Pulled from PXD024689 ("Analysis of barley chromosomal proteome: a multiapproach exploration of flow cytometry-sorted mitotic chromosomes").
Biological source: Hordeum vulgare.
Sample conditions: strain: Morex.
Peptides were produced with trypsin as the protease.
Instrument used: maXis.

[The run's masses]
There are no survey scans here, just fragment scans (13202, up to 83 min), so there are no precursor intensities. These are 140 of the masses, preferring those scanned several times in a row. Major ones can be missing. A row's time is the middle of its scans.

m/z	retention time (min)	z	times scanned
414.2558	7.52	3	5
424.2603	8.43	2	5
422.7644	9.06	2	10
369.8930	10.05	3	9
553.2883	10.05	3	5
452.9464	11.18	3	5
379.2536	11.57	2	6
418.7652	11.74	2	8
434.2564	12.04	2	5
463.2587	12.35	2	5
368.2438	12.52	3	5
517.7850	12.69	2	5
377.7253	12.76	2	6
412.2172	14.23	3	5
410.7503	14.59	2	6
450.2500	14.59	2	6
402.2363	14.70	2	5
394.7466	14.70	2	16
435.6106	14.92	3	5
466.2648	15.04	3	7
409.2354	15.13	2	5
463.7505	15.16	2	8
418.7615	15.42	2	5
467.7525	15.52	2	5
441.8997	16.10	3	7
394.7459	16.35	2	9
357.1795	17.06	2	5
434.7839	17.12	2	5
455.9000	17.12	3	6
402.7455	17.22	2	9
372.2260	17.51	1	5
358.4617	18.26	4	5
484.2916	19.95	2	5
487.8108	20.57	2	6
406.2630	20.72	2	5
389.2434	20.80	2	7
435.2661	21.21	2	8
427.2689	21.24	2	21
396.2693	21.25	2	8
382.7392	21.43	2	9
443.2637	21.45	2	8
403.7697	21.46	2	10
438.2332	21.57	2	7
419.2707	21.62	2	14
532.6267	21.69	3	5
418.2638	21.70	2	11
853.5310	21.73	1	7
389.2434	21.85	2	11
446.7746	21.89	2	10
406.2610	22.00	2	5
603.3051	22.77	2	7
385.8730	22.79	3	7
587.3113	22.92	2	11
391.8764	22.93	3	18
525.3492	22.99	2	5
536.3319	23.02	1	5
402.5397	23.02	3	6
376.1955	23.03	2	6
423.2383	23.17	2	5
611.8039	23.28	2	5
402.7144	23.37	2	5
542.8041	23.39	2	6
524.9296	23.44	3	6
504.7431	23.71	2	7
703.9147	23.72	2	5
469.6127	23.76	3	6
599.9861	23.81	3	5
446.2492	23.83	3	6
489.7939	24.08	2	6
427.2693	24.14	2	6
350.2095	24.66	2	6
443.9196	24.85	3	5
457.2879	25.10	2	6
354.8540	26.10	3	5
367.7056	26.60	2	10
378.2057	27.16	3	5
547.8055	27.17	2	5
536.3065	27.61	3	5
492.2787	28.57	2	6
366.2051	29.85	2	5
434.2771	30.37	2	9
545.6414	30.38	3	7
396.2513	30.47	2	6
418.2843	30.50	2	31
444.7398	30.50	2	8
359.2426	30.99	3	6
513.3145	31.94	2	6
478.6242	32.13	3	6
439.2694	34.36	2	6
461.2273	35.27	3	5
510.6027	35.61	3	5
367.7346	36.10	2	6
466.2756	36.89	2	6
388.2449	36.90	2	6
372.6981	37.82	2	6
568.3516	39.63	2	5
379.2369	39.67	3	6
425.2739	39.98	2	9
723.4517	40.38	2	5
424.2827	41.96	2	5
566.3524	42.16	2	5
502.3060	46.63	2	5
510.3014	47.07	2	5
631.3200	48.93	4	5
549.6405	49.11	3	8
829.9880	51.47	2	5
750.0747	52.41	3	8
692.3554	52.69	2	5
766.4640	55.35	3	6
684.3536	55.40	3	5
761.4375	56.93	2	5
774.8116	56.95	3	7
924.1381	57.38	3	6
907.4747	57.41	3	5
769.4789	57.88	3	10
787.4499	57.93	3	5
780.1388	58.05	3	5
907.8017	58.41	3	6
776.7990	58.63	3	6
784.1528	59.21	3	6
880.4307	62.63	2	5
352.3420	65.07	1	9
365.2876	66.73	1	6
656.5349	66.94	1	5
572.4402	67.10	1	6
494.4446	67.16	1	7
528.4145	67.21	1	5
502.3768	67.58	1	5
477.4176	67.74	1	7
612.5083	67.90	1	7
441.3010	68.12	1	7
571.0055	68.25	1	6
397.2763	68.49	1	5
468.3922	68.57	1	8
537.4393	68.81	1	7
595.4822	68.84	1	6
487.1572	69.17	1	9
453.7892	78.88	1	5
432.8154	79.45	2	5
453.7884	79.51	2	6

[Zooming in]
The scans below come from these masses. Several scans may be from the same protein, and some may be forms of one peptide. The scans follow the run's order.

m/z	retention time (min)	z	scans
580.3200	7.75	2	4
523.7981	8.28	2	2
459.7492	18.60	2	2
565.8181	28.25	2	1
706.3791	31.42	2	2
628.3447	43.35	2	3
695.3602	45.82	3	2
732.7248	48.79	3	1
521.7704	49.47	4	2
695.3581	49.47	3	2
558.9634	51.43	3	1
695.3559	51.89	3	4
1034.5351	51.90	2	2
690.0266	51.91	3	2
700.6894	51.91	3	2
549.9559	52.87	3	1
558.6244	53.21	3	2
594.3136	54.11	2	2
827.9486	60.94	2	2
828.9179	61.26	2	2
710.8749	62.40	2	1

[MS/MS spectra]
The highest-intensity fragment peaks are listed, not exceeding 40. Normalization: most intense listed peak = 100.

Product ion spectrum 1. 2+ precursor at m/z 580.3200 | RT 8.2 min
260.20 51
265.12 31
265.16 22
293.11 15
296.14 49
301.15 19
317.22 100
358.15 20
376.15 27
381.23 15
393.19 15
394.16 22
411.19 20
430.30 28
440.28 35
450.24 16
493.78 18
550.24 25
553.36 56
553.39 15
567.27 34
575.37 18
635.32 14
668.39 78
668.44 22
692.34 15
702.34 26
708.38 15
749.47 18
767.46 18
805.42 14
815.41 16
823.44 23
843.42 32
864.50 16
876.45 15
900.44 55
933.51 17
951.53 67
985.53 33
Potential peptides:
  AHSDRYIGLK [near certain]
Annotation: y2 = 260.20 | y3 = 317.22 | y4 = 430.30 | y6 = 749.47 | y7 = 864.50 | y8 = 951.53 | b3 = 296.14 | b5 = 567.27 | b7 = 843.42 | b8 = 900.44 | y8-H2O = 933.51 | b5-NH3 = 550.24

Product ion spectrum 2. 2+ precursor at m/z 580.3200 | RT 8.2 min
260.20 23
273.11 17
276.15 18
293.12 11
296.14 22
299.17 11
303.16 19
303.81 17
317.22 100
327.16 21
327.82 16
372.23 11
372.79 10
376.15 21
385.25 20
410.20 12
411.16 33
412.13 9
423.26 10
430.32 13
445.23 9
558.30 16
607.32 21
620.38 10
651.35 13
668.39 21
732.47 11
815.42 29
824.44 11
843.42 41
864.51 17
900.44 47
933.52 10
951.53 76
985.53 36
The same precursor as scan 1 and at about the same time. Recurring here: scan 1's b3, b7, b8, y2, y3, y7 and y8.
Potential peptides:
  AHSDRYIGLK [near certain]
Annotation: y2 = 260.20 | y3 = 317.22 | y7 = 864.51 | y8 = 951.53 | b3 = 296.14 | b4 = 411.16 | b7 = 843.42 | b8 = 900.44 | y8-H2O = 933.52 | a7 = 815.42

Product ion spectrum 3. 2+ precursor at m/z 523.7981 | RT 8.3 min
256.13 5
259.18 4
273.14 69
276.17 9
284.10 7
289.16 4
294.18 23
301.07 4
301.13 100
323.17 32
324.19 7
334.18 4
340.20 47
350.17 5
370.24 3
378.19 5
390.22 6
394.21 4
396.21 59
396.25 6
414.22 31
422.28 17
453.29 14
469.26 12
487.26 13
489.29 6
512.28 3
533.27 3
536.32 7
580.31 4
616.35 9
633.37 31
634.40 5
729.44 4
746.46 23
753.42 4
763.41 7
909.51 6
Potential peptides:
  HYLPNKFK [near certain]
Annotation: y2 = 294.18 | y3 = 422.28 | y4 = 536.32 | y5 = 633.37 | y6 = 746.46 | y7 = 909.51 | b2 = 301.13 | b3 = 414.22 | y2-H2O = 276.17 | y5-NH3 = 616.35 | y6-NH3 = 729.44 | b3-H2O = 396.21 | a2 = 273.14 | internal PNK = 340.20 | internal NKF = 390.22 | internal LPNK = 453.29

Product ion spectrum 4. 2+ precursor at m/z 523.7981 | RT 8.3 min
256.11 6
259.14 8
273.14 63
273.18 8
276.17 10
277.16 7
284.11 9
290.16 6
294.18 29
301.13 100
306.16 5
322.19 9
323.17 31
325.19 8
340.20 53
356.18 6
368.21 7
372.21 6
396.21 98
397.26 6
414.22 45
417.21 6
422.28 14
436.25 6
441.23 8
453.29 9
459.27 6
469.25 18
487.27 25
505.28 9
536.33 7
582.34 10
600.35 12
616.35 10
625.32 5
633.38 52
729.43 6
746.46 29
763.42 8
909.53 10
Same precursor as scan 3 and at about the same time. The peaks in common include that scan's b2, b3, y2, y3, y4, y5, y6 and y7.
Potential peptides:
  HYLPNKFK [near certain]
Annotation: y2 = 294.18 | y3 = 422.28 | y4 = 536.33 | y5 = 633.38 | y6 = 746.46 | y7 = 909.53 | b2 = 301.13 | b3 = 414.22 | b5 = 625.32 | y2-H2O = 276.17 | y2-NH3 = 277.16 | y5-NH3 = 616.35 | y6-NH3 = 729.43 | b3-H2O = 396.21 | b6-H2O++ = 368.21 | a2 = 273.14 | internal LPN = 325.19 | internal PNK = 340.20 | internal LPNK = 453.29 | internal PNKF = 487.27

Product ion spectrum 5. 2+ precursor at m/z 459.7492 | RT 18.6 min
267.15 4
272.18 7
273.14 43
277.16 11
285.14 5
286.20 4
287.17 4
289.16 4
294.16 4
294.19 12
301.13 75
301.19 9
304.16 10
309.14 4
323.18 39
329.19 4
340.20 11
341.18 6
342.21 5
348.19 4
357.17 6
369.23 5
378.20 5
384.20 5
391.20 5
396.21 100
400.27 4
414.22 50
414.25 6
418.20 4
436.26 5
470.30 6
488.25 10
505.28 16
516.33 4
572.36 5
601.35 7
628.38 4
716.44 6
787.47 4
Relative to scan 3, this peptide measures about 128.10 Da lighter. Shared peaks include scan 3's b2 and b3. Moved by the same mass: that scan's y3 to 294.19 (y2 here), y5 to 505.28 (y4 here).
Potential peptides:
  HYLPNKF [toss-up]
Annotation: y2 = 294.19 | y4 = 505.28 | b2 = 301.13 | b3 = 414.22 | y2-NH3 = 277.16 | y3-NH3 = 391.20 | y4-NH3 = 488.25 | y5-NH3 = 601.35 | b3-H2O = 396.21 | a2 = 273.14 | internal PNK = 340.20

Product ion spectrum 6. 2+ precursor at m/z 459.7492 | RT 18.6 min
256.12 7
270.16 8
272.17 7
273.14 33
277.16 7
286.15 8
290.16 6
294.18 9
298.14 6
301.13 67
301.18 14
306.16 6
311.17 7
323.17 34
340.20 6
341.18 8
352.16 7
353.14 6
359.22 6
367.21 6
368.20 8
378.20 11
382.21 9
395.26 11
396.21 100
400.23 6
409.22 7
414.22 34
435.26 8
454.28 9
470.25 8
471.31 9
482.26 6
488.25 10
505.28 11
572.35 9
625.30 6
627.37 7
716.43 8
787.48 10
Potential peptides: no confident match

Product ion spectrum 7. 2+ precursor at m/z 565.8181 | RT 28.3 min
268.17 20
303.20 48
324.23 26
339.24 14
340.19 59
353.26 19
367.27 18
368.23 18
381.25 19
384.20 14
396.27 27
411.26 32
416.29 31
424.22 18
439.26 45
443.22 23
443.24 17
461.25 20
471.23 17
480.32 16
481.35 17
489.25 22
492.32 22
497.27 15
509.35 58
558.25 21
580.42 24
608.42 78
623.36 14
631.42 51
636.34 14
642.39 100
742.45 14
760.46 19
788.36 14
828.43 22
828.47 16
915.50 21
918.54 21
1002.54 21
Potential peptides:
  KSSWPELVGK [near certain]
Annotation: y3 = 303.20 | y4 = 416.29 | y6 = 642.39 | y7 = 828.47 | y8 = 915.50 | y9 = 1002.54 | b4 = 489.25 | b7 = 828.43 | a4 = 461.25 | internal PEL = 340.19 | internal PELV = 439.26

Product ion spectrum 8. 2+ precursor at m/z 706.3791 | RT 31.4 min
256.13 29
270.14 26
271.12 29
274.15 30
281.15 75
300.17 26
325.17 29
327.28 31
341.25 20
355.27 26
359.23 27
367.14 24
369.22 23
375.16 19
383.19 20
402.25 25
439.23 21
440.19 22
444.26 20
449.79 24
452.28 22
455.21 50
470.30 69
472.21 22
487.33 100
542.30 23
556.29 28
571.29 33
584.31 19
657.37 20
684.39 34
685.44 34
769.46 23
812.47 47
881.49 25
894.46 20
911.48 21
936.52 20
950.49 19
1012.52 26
Potential peptides: none found

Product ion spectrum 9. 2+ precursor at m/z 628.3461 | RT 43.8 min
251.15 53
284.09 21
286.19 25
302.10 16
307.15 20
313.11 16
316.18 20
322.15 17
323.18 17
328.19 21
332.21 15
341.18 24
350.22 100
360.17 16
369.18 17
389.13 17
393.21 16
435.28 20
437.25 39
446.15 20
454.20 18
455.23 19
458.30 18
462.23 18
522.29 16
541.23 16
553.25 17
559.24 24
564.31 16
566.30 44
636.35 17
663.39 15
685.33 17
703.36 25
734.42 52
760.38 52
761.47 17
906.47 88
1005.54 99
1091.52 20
Potential peptides:
  LHVGDAVEFLR [near certain]
Annotation: y3 = 435.28 | y4 = 564.31 | y5 = 663.39 | y6 = 734.42 | y8 = 906.47 | y9 = 1005.54 | b2 = 251.15 | b3 = 350.22 | b3-H2O = 332.21

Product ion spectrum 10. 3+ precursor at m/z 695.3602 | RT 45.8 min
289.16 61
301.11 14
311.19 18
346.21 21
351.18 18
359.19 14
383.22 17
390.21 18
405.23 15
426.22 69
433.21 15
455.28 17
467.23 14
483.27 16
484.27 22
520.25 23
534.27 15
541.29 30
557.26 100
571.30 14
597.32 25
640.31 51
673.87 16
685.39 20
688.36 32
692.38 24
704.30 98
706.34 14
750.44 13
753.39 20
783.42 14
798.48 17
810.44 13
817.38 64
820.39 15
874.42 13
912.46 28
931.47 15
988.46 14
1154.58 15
Potential peptides:
  FVVHNVSELELLM(ox)MHNR [very likely]
  FVVHNVSELELLMM(ox)HNR [long shot]
Annotation (best match): y2 = 289.16 | y3 = 426.22 | y4 = 557.26 | y5 = 704.30 | y6 = 817.38 | b3 = 346.21 | b4 = 483.27 | b5 = 597.32 | b7 = 783.42 | b8 = 912.46 | b10 = 1154.58 | y5-CH4SO = 640.31 | y6-CH4SO = 753.39 | a4 = 455.28 | internal VHN = 351.18

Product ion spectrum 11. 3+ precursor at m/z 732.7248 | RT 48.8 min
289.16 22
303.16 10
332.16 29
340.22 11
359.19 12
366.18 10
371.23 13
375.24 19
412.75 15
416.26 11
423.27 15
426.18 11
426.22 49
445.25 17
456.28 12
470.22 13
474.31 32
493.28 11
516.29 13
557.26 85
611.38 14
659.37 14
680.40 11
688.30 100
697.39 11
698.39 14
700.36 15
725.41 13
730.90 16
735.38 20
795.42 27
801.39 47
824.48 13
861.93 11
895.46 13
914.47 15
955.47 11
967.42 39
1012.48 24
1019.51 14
Relative to scan 10, this peptide measures about 112.09 Da heavier. Recurring here: scan 10's y2, y3 and y4.
Potential peptides:
  KFVVHNVSELELLMMHNR [near certain]
Annotation: y2 = 289.16 | y3 = 426.22 | y4 = 557.26 | y5 = 688.30 | y6 = 801.39 | y7 = 914.47 | y14++ = 861.93 | b3 = 375.24 | b4 = 474.31 | b5 = 611.38 | b6 = 725.41 | b7 = 824.48 | b7++ = 412.75 | b12++ = 698.39

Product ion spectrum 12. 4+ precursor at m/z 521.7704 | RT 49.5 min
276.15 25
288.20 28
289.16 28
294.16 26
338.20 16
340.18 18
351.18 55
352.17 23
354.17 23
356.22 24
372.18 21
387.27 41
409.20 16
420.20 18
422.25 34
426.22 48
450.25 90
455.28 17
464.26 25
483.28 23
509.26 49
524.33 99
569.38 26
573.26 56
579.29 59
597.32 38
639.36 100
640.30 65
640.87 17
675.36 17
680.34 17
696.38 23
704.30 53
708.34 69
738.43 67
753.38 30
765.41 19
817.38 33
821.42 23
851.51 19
The same neutral mass as scan 10, in a different charge state, but 4 min later. A modification may sit on another residue here, which would move the fragments between the two sites. Shared peaks include that scan's b4, b5, y2, y3, y5 and y6.
Potential peptides:
  FVVHNVSELELLMM(ox)HNR [very likely]
Annotation: y2 = 289.16 | y3 = 426.22 | y4 = 573.26 | y5 = 704.30 | y6 = 817.38 | y6++ = 409.20 | b4 = 483.28 | b5 = 597.32 | b6 = 696.38 | y4-CH4SO = 509.26 | y5-CH4SO = 640.30 | y6-CH4SO = 753.38 | b6-NH3++ = 340.18 | b7-H2O = 765.41 | b14-NH3++ = 821.42 | a4 = 455.28 | internal ELE-H2O = 354.17 | internal LEL = 356.22 | internal ELE = 372.18
Likely interfering peptide: HGVGVEEIVDHVLR/3 at m/z 520.29, with y2 = 288.20 | b3 = 294.16 | b4 = 351.18 | y3 = 387.27 | b5 = 450.25 | y4 = 524.33 | b6 = 579.29 | y5 = 639.36 | b7 = 708.34 | y6 = 738.43

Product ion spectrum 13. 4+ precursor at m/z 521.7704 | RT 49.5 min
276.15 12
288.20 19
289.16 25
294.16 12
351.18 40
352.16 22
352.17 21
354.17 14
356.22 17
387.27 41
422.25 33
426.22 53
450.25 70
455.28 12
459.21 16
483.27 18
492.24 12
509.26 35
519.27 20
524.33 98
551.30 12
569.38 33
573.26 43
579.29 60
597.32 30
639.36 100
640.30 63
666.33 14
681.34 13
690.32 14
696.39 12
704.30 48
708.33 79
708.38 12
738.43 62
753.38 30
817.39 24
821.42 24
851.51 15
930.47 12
The same precursor as scan 12 and at about the same time. The peaks in common include scan 12's b4, b5, b6, y2, y3, y4, y5 and y6.
Potential peptides:
  FVVHNVSELELLMM(ox)HNR [very likely]
Annotation: y2 = 289.16 | y3 = 426.22 | y4 = 573.26 | y5 = 704.30 | y6 = 817.39 | y7 = 930.47 | b4 = 483.27 | b5 = 597.32 | b6 = 696.39 | y4-CH4SO = 509.26 | y5-CH4SO = 640.30 | y6-CH4SO = 753.38 | b14-NH3++ = 821.42 | a4 = 455.28 | internal LEL = 356.22 | internal SELE = 459.21
Likely interfering peptide: HGVGVEEIVDHVLR/3 at m/z 520.29, with y2 = 288.20 | b3 = 294.16 | b4 = 351.18 | y3 = 387.27 | b5 = 450.25 | y4 = 524.33 | b6 = 579.29 | y5 = 639.36 | b7 = 708.33 | y6 = 738.43 | y7 = 851.51

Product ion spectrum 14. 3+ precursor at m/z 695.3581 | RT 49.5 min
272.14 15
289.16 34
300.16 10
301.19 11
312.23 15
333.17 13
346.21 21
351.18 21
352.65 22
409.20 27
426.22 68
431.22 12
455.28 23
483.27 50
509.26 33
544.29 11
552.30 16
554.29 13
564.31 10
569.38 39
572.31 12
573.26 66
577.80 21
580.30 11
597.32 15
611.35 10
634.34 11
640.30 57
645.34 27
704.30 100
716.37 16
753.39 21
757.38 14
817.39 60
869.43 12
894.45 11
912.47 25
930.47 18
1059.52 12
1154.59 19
The same neutral mass as scan 12, in a different charge state and at about the same time. The peaks in common include that scan's b4, b5, y2, y3, y4, y5, y6 and y6++.
Potential peptides:
  FVVHNVSELELLMM(ox)HNR [very likely]
Annotation: y2 = 289.16 | y3 = 426.22 | y4 = 573.26 | y5 = 704.30 | y5++ = 352.65 | y6 = 817.39 | y6++ = 409.20 | y7 = 930.47 | y8 = 1059.52 | b3 = 346.21 | b4 = 483.27 | b5 = 597.32 | b8 = 912.47 | b10 = 1154.59 | b10++ = 577.80 | b11++ = 634.34 | y2-NH3 = 272.14 | y4-CH4SO = 509.26 | y5-CH4SO = 640.30 | y6-CH4SO = 753.39 | b5-NH3 = 580.30 | b8-H2O = 894.45 | a4 = 455.28 | internal VHN = 351.18

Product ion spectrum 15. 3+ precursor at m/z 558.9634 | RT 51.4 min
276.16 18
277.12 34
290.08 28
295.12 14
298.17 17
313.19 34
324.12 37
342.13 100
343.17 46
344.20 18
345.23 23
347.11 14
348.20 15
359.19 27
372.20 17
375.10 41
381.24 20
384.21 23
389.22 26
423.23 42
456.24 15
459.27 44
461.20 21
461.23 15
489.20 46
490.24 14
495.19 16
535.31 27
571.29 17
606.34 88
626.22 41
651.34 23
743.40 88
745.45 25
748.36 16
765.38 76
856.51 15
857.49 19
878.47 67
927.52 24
Potential peptides:
  ETEFLQALHFNAVR [very likely]
Annotation: y3 = 345.23 | y4 = 459.27 | y5 = 606.34 | y6 = 743.40 | y8 = 927.52 | b6 = 748.36 | b3-H2O = 342.13 | b4-H2O = 489.20 | internal LQA = 313.19 | internal FLQ = 389.22

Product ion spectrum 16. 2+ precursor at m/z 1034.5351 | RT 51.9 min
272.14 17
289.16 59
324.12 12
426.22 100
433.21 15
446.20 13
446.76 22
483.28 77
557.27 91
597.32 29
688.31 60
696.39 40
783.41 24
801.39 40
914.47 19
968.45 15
Compared with scan 14, this peptide measures about 16.00 Da lighter. Recurring here: that scan's b4, b5, y2 and y3. Moved by the same mass: scan 14's y4 to 557.27, y5 to 688.31, y6 to 801.39, y7 to 914.47.
Potential peptides:
  FVVHNVSELELLMMHNR [near certain]
Annotation: y2 = 289.16 | y3 = 426.22 | y4 = 557.27 | y5 = 688.31 | y6 = 801.39 | y7 = 914.47 | b4 = 483.28 | b5 = 597.32 | b6 = 696.39 | b7 = 783.41

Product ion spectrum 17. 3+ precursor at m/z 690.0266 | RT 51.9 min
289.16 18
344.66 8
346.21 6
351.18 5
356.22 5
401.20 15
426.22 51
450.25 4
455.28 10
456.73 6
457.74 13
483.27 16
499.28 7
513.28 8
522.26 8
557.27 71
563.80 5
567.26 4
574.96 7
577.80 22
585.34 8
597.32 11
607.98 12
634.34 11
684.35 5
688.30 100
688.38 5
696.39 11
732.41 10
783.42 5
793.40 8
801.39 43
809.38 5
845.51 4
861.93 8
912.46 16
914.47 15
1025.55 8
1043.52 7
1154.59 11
The same neutral mass as scan 16, at another charge and at about the same time. Shared peaks include that scan's b6, b7, y2, y3, y4, y5, y6 and y7.
Potential peptides:
  FVVHNVSELELLMMHNR [near certain]
Annotation: y2 = 289.16 | y3 = 426.22 | y4 = 557.27 | y5 = 688.30 | y5++ = 344.66 | y6 = 801.39 | y6++ = 401.20 | y7 = 914.47 | y7++ = 457.74 | y8 = 1043.52 | y8++ = 522.26 | y13++ = 793.40 | y14++ = 861.93 | y14+++ = 574.96 | y15+++ = 607.98 | b3 = 346.21 | b4 = 483.27 | b5 = 597.32 | b6 = 696.39 | b7 = 783.42 | b8 = 912.46 | b8++ = 456.73 | b9 = 1025.55 | b9++ = 513.28 | b10 = 1154.59 | b10++ = 577.80 | b11++ = 634.34 | a4 = 455.28 | prec-NH3+++ = 684.35 | internal VHN = 351.18 | internal LEL = 356.22 | internal VVHN = 450.25

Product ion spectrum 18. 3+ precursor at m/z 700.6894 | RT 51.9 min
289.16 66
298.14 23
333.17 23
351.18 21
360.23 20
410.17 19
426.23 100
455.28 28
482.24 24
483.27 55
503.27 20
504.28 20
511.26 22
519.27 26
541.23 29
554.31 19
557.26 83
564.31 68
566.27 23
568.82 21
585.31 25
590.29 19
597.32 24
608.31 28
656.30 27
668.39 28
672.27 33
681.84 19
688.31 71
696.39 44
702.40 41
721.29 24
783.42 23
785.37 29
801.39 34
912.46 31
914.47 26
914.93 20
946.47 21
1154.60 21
Relative to scan 10, the neutral mass is about 15.99 Da heavier. Shared peaks include scan 10's b4, b5, b7, b8, b10, y2 and y3.
Potential peptides:
  FVVHNVSELELLM(ox)M(ox)HNR [near certain]
Annotation: y2 = 289.16 | y3 = 426.23 | y7 = 946.47 | b4 = 483.27 | b5 = 597.32 | b6 = 696.39 | b7 = 783.42 | b8 = 912.46 | b10 = 1154.60 | y5-CH4SO = 656.30 | b9-H2O++ = 504.28 | a4 = 455.28 | a6 = 668.39 | internal VHN = 351.18

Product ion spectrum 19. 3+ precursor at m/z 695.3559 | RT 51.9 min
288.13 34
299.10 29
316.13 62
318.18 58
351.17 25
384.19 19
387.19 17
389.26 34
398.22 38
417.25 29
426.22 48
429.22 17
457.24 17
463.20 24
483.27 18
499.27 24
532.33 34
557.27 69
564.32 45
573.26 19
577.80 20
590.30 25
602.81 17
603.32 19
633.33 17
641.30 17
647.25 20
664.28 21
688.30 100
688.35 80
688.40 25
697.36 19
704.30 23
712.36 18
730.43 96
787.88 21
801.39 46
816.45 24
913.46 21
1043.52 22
Same precursor as scan 14, but 2 min later. A modification may sit on another residue here, which would move the fragments between the two sites. Recurring here: that scan's b4, b10++, y3 and y5.
Potential peptides:
  FVVHNVSELELLM(ox)MHNR [toss-up]
  FVVH(ox)NVSELELLMMHNR [long shot]
  FVVHNVSELELLMM(ox)HNR [long shot]
Annotation (best match): y3 = 426.22 | y4 = 557.27 | y5 = 704.30 | y13++ = 801.39 | b4 = 483.27 | b10++ = 577.80

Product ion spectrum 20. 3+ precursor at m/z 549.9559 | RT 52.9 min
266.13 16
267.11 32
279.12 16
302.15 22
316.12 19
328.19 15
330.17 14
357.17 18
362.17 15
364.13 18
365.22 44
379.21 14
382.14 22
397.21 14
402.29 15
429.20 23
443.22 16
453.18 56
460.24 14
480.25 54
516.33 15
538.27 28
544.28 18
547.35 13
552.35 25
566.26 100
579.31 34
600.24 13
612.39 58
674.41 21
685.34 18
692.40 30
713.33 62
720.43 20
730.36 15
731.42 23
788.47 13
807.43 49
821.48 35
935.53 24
Potential peptides:
  HEDALFKDLVDFAK [near certain]
Annotation: y3 = 365.22 | y4 = 480.25 | y5 = 579.31 | y6 = 692.40 | y7 = 807.43 | y8 = 935.53 | b2 = 267.11 | b3 = 382.14 | b4 = 453.18 | b5 = 566.26 | b6 = 713.33 | b6++ = 357.17 | b3-H2O = 364.13 | a5 = 538.27 | a6 = 685.34 | prec-NH3+++ = 544.28 | internal DLV = 328.19 | internal VDF = 362.17 | internal EDAL = 429.20 | internal DLVD = 443.22

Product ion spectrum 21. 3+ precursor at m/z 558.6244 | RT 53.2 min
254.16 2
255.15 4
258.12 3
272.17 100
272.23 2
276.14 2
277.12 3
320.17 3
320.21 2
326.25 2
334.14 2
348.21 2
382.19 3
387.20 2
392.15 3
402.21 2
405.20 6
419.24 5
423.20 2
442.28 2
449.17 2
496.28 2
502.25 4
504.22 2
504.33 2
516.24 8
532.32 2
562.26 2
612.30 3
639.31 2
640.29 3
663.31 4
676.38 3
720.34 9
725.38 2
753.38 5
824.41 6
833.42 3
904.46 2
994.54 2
Potential peptides:
  QFFPHLALGFEDPR [near certain]
Annotation: y2 = 272.17 | y3 = 387.20 | y4 = 516.24 | y5 = 663.31 | y6 = 720.34 | y7 = 833.42 | y8 = 904.46 | b2 = 276.14 | b3 = 423.20 | y2-H2O = 254.16 | y2-NH3 = 255.15 | b2-H2O = 258.12 | b3-H2O = 405.20 | b4-H2O = 502.25 | b5-H2O = 639.31 | b5-NH3 = 640.29 | b6-NH3 = 753.38 | b7-NH3 = 824.41 | internal FE = 277.12 | internal GFE = 334.14 | internal PHL = 348.21 | internal FPH = 382.19 | internal FED = 392.15 | internal PHLA = 419.24 | internal GFED = 449.17

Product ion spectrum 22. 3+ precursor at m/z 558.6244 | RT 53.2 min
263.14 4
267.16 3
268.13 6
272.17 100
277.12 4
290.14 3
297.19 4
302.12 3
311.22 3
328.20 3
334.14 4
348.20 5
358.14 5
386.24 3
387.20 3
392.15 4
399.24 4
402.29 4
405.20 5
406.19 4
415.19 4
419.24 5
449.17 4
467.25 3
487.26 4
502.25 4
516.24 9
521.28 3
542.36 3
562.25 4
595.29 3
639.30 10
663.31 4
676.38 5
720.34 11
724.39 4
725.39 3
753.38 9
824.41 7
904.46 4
Same precursor as scan 21 and at about the same time. Shared peaks include that scan's y2, y3, y4, y5, y6 and y8.
Potential peptides:
  QFFPHLALGFEDPR [very likely]
Annotation: y2 = 272.17 | y3 = 387.20 | y4 = 516.24 | y5 = 663.31 | y6 = 720.34 | y8 = 904.46 | b3-H2O = 405.20 | b3-NH3 = 406.19 | b4-H2O = 502.25 | b5-H2O = 639.30 | b6-NH3 = 753.38 | b7-NH3 = 824.41 | internal FE = 277.12 | internal GFE = 334.14 | internal PHL = 348.20 | internal FED = 392.15 | internal PHLA = 419.24 | internal GFED = 449.17

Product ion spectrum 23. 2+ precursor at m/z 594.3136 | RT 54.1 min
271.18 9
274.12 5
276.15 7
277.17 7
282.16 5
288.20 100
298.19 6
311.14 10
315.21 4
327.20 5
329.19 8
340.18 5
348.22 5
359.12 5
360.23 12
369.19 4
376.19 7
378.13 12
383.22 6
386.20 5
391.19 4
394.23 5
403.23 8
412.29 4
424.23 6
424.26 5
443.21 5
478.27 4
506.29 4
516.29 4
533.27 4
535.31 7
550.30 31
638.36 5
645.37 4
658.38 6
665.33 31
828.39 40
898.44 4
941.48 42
Potential peptides:
  VFLYDFDLR [near certain]
Annotation: y2 = 288.20 | y3 = 403.23 | y4 = 550.30 | y5 = 665.33 | y6 = 828.39 | y7 = 941.48 | b3 = 360.23 | y2-NH3 = 271.18 | y4-NH3 = 533.27 | internal DFD = 378.13 | internal FLY = 424.23

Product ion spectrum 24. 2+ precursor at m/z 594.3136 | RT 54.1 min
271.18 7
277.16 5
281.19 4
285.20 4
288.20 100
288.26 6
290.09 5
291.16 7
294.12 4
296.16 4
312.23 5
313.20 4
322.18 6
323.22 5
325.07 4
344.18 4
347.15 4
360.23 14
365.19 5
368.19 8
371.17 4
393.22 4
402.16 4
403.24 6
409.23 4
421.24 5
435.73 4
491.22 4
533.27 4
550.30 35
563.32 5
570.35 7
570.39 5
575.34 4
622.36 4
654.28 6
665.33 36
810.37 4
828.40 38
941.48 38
The same precursor as scan 23 and at about the same time. Shared peaks include scan 23's b3, y2, y4, y5, y6 and y7.
Potential peptides:
  VFLYDFDLR [near certain]
Annotation: y2 = 288.20 | y4 = 550.30 | y5 = 665.33 | y6 = 828.40 | y7 = 941.48 | b3 = 360.23 | y2-NH3 = 271.18 | y4-NH3 = 533.27 | internal LY = 277.16

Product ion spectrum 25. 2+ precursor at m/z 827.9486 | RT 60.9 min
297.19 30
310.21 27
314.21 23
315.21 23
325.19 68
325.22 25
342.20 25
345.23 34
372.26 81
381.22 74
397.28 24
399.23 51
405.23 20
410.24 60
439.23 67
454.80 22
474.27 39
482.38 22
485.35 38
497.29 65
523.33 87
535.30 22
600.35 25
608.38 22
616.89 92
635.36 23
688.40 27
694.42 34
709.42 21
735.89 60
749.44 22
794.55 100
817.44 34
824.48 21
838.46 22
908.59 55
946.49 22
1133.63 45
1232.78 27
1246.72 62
Potential peptides:
  ALPAGLWEETLEGLR [near certain]
Annotation: y3 = 345.23 | y4 = 474.27 | y6 = 688.40 | y7 = 817.44 | y8 = 946.49 | y13++ = 735.89 | b5 = 410.24 | b6 = 523.33 | b7 = 709.42 | b8 = 838.46

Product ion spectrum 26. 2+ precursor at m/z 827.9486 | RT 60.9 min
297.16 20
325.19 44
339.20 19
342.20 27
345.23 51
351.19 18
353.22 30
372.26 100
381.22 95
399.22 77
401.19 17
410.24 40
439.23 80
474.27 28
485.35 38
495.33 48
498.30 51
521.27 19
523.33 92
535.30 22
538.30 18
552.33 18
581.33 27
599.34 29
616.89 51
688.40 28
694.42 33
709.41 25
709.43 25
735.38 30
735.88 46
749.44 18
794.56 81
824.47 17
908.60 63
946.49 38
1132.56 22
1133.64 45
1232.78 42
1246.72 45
The same precursor as scan 25 and at about the same time. The peaks in common include scan 25's b5, b6, b7, y3, y4, y6, y8 and y13++.
Potential peptides:
  ALPAGLWEETLEGLR [near certain]
Annotation: y3 = 345.23 | y4 = 474.27 | y6 = 688.40 | y8 = 946.49 | y9 = 1132.56 | y13++ = 735.88 | b4 = 353.22 | b5 = 410.24 | b6 = 523.33 | b7 = 709.41 | a6 = 495.33 | internal LPAG = 339.20

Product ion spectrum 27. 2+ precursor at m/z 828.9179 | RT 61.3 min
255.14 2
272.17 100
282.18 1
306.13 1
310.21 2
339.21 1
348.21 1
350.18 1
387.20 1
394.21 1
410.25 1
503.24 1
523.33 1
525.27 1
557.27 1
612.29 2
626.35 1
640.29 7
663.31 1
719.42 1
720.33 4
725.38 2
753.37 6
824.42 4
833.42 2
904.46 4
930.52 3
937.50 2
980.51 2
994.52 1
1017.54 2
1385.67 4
Against scan 21, this peptide measures about 17.03 Da lighter. Shared peaks include that scan's y2, y3, y5, y6, y7 and y8.
Potential peptides:
  (pyro)-QFFPHLALGFEDPR [near certain]
Annotation: y2 = 272.17 | y3 = 387.20 | y5 = 663.31 | y6 = 720.33 | y7 = 833.42 | y8 = 904.46 | y9 = 1017.54 | b4 = 503.24 | b5 = 640.29 | b6 = 753.37 | b7 = 824.42 | b8 = 937.50 | b9 = 994.52 | b12 = 1385.67 | y2-NH3 = 255.14 | a5 = 612.29 | a6 = 725.38 | internal PHL = 348.21

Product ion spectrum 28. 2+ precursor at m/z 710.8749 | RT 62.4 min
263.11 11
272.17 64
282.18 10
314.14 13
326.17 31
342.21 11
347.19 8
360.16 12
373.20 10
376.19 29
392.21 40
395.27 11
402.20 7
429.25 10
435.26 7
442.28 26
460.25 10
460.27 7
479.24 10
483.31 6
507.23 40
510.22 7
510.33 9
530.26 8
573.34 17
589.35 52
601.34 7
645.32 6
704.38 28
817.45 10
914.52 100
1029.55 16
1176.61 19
Potential peptides:
  MLFDPLDFGIPR [near certain]
Annotation: y2 = 272.17 | y4 = 442.28 | y5 = 589.35 | y6 = 704.38 | y7 = 817.45 | y8 = 914.52 | y9 = 1029.55 | y10 = 1176.61 | b3 = 392.21 | b4 = 507.23 | internal FD = 263.11 | internal DPL = 326.17 | internal FDP = 360.16 | internal LFD = 376.19 | internal PLDFG = 530.26

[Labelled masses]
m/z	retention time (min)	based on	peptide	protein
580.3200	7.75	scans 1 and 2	AHSDRYIGLK	Predicted protein (F2EJZ0)
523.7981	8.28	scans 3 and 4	HYLPNKFK	Predicted protein (F2EJZ0)
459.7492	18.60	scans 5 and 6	HYLPNKF (uncertain)	Predicted protein (F2EJZ0), if the peptide is right
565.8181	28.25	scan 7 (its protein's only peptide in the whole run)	KSSWPELVGK	Chymotrypsin inhibitor-2 (A0A8I6WH30) (rests on one peptide)
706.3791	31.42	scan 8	unassigned	-
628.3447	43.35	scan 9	LHVGDAVEFLR	a variant or close relative of spermidine synthase (A0A8I6YNG2)
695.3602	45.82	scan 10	FVVHNVSELELLM(ox)MHNR (site uncertain)	Predicted protein (F2EJZ0)
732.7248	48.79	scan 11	KFVVHNVSELELLMMHNR	Predicted protein (F2EJZ0)
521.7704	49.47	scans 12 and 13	FVVHNVSELELLMM(ox)HNR	Predicted protein (F2EJZ0)
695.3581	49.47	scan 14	FVVHNVSELELLMM(ox)HNR	Predicted protein (F2EJZ0)
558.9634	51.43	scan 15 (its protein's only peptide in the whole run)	ETEFLQALHFNAVR	sulfate adenylyltransferase (A0A8I6YC81) (rests on one peptide)
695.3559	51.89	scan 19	FVVHNVSELELLM(ox)MHNR (site uncertain)	Predicted protein (F2EJZ0)
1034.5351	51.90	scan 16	FVVHNVSELELLMMHNR	Predicted protein (F2EJZ0)
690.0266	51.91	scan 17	FVVHNVSELELLMMHNR	Predicted protein (F2EJZ0)
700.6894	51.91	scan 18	FVVHNVSELELLM(ox)M(ox)HNR	Predicted protein (F2EJZ0)
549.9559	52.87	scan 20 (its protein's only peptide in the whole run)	HEDALFKDLVDFAK	Target of Myb protein 1 (A0A287NWK0) (rests on one peptide)
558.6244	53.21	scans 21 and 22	QFFPHLALGFEDPR	spermidine synthase (A0A8I6YNG2)
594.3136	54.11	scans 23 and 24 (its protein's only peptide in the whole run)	VFLYDFDLR	Predicted protein (F2E569) (rests on one peptide)
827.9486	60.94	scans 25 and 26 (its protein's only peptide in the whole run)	ALPAGLWEETLEGLR	Pyruvate, phosphate dikinase (F2DCE3) (rests on one peptide)
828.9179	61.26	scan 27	(pyro)-QFFPHLALGFEDPR	spermidine synthase (A0A8I6YNG2)
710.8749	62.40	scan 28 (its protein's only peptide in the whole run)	MLFDPLDFGIPR	anthranilate phosphoribosyltransferase (A0A8I6XQC4) (rests on one peptide)

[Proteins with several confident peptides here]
- Scans 1, 2, 3, 4, 10, 11, 12, 13, 14, 16, 17, 18 and 19: 4 peptides of Predicted protein (F2EJZ0). These scans cover residues 21-30 and 66-91 of its 133 residues. Scan 5 may belong here too.
- Scans 9, 21, 22 and 27: 2 peptides of spermidine synthase (LOC123411768, A0A8I6YNG2) or of its close relatives.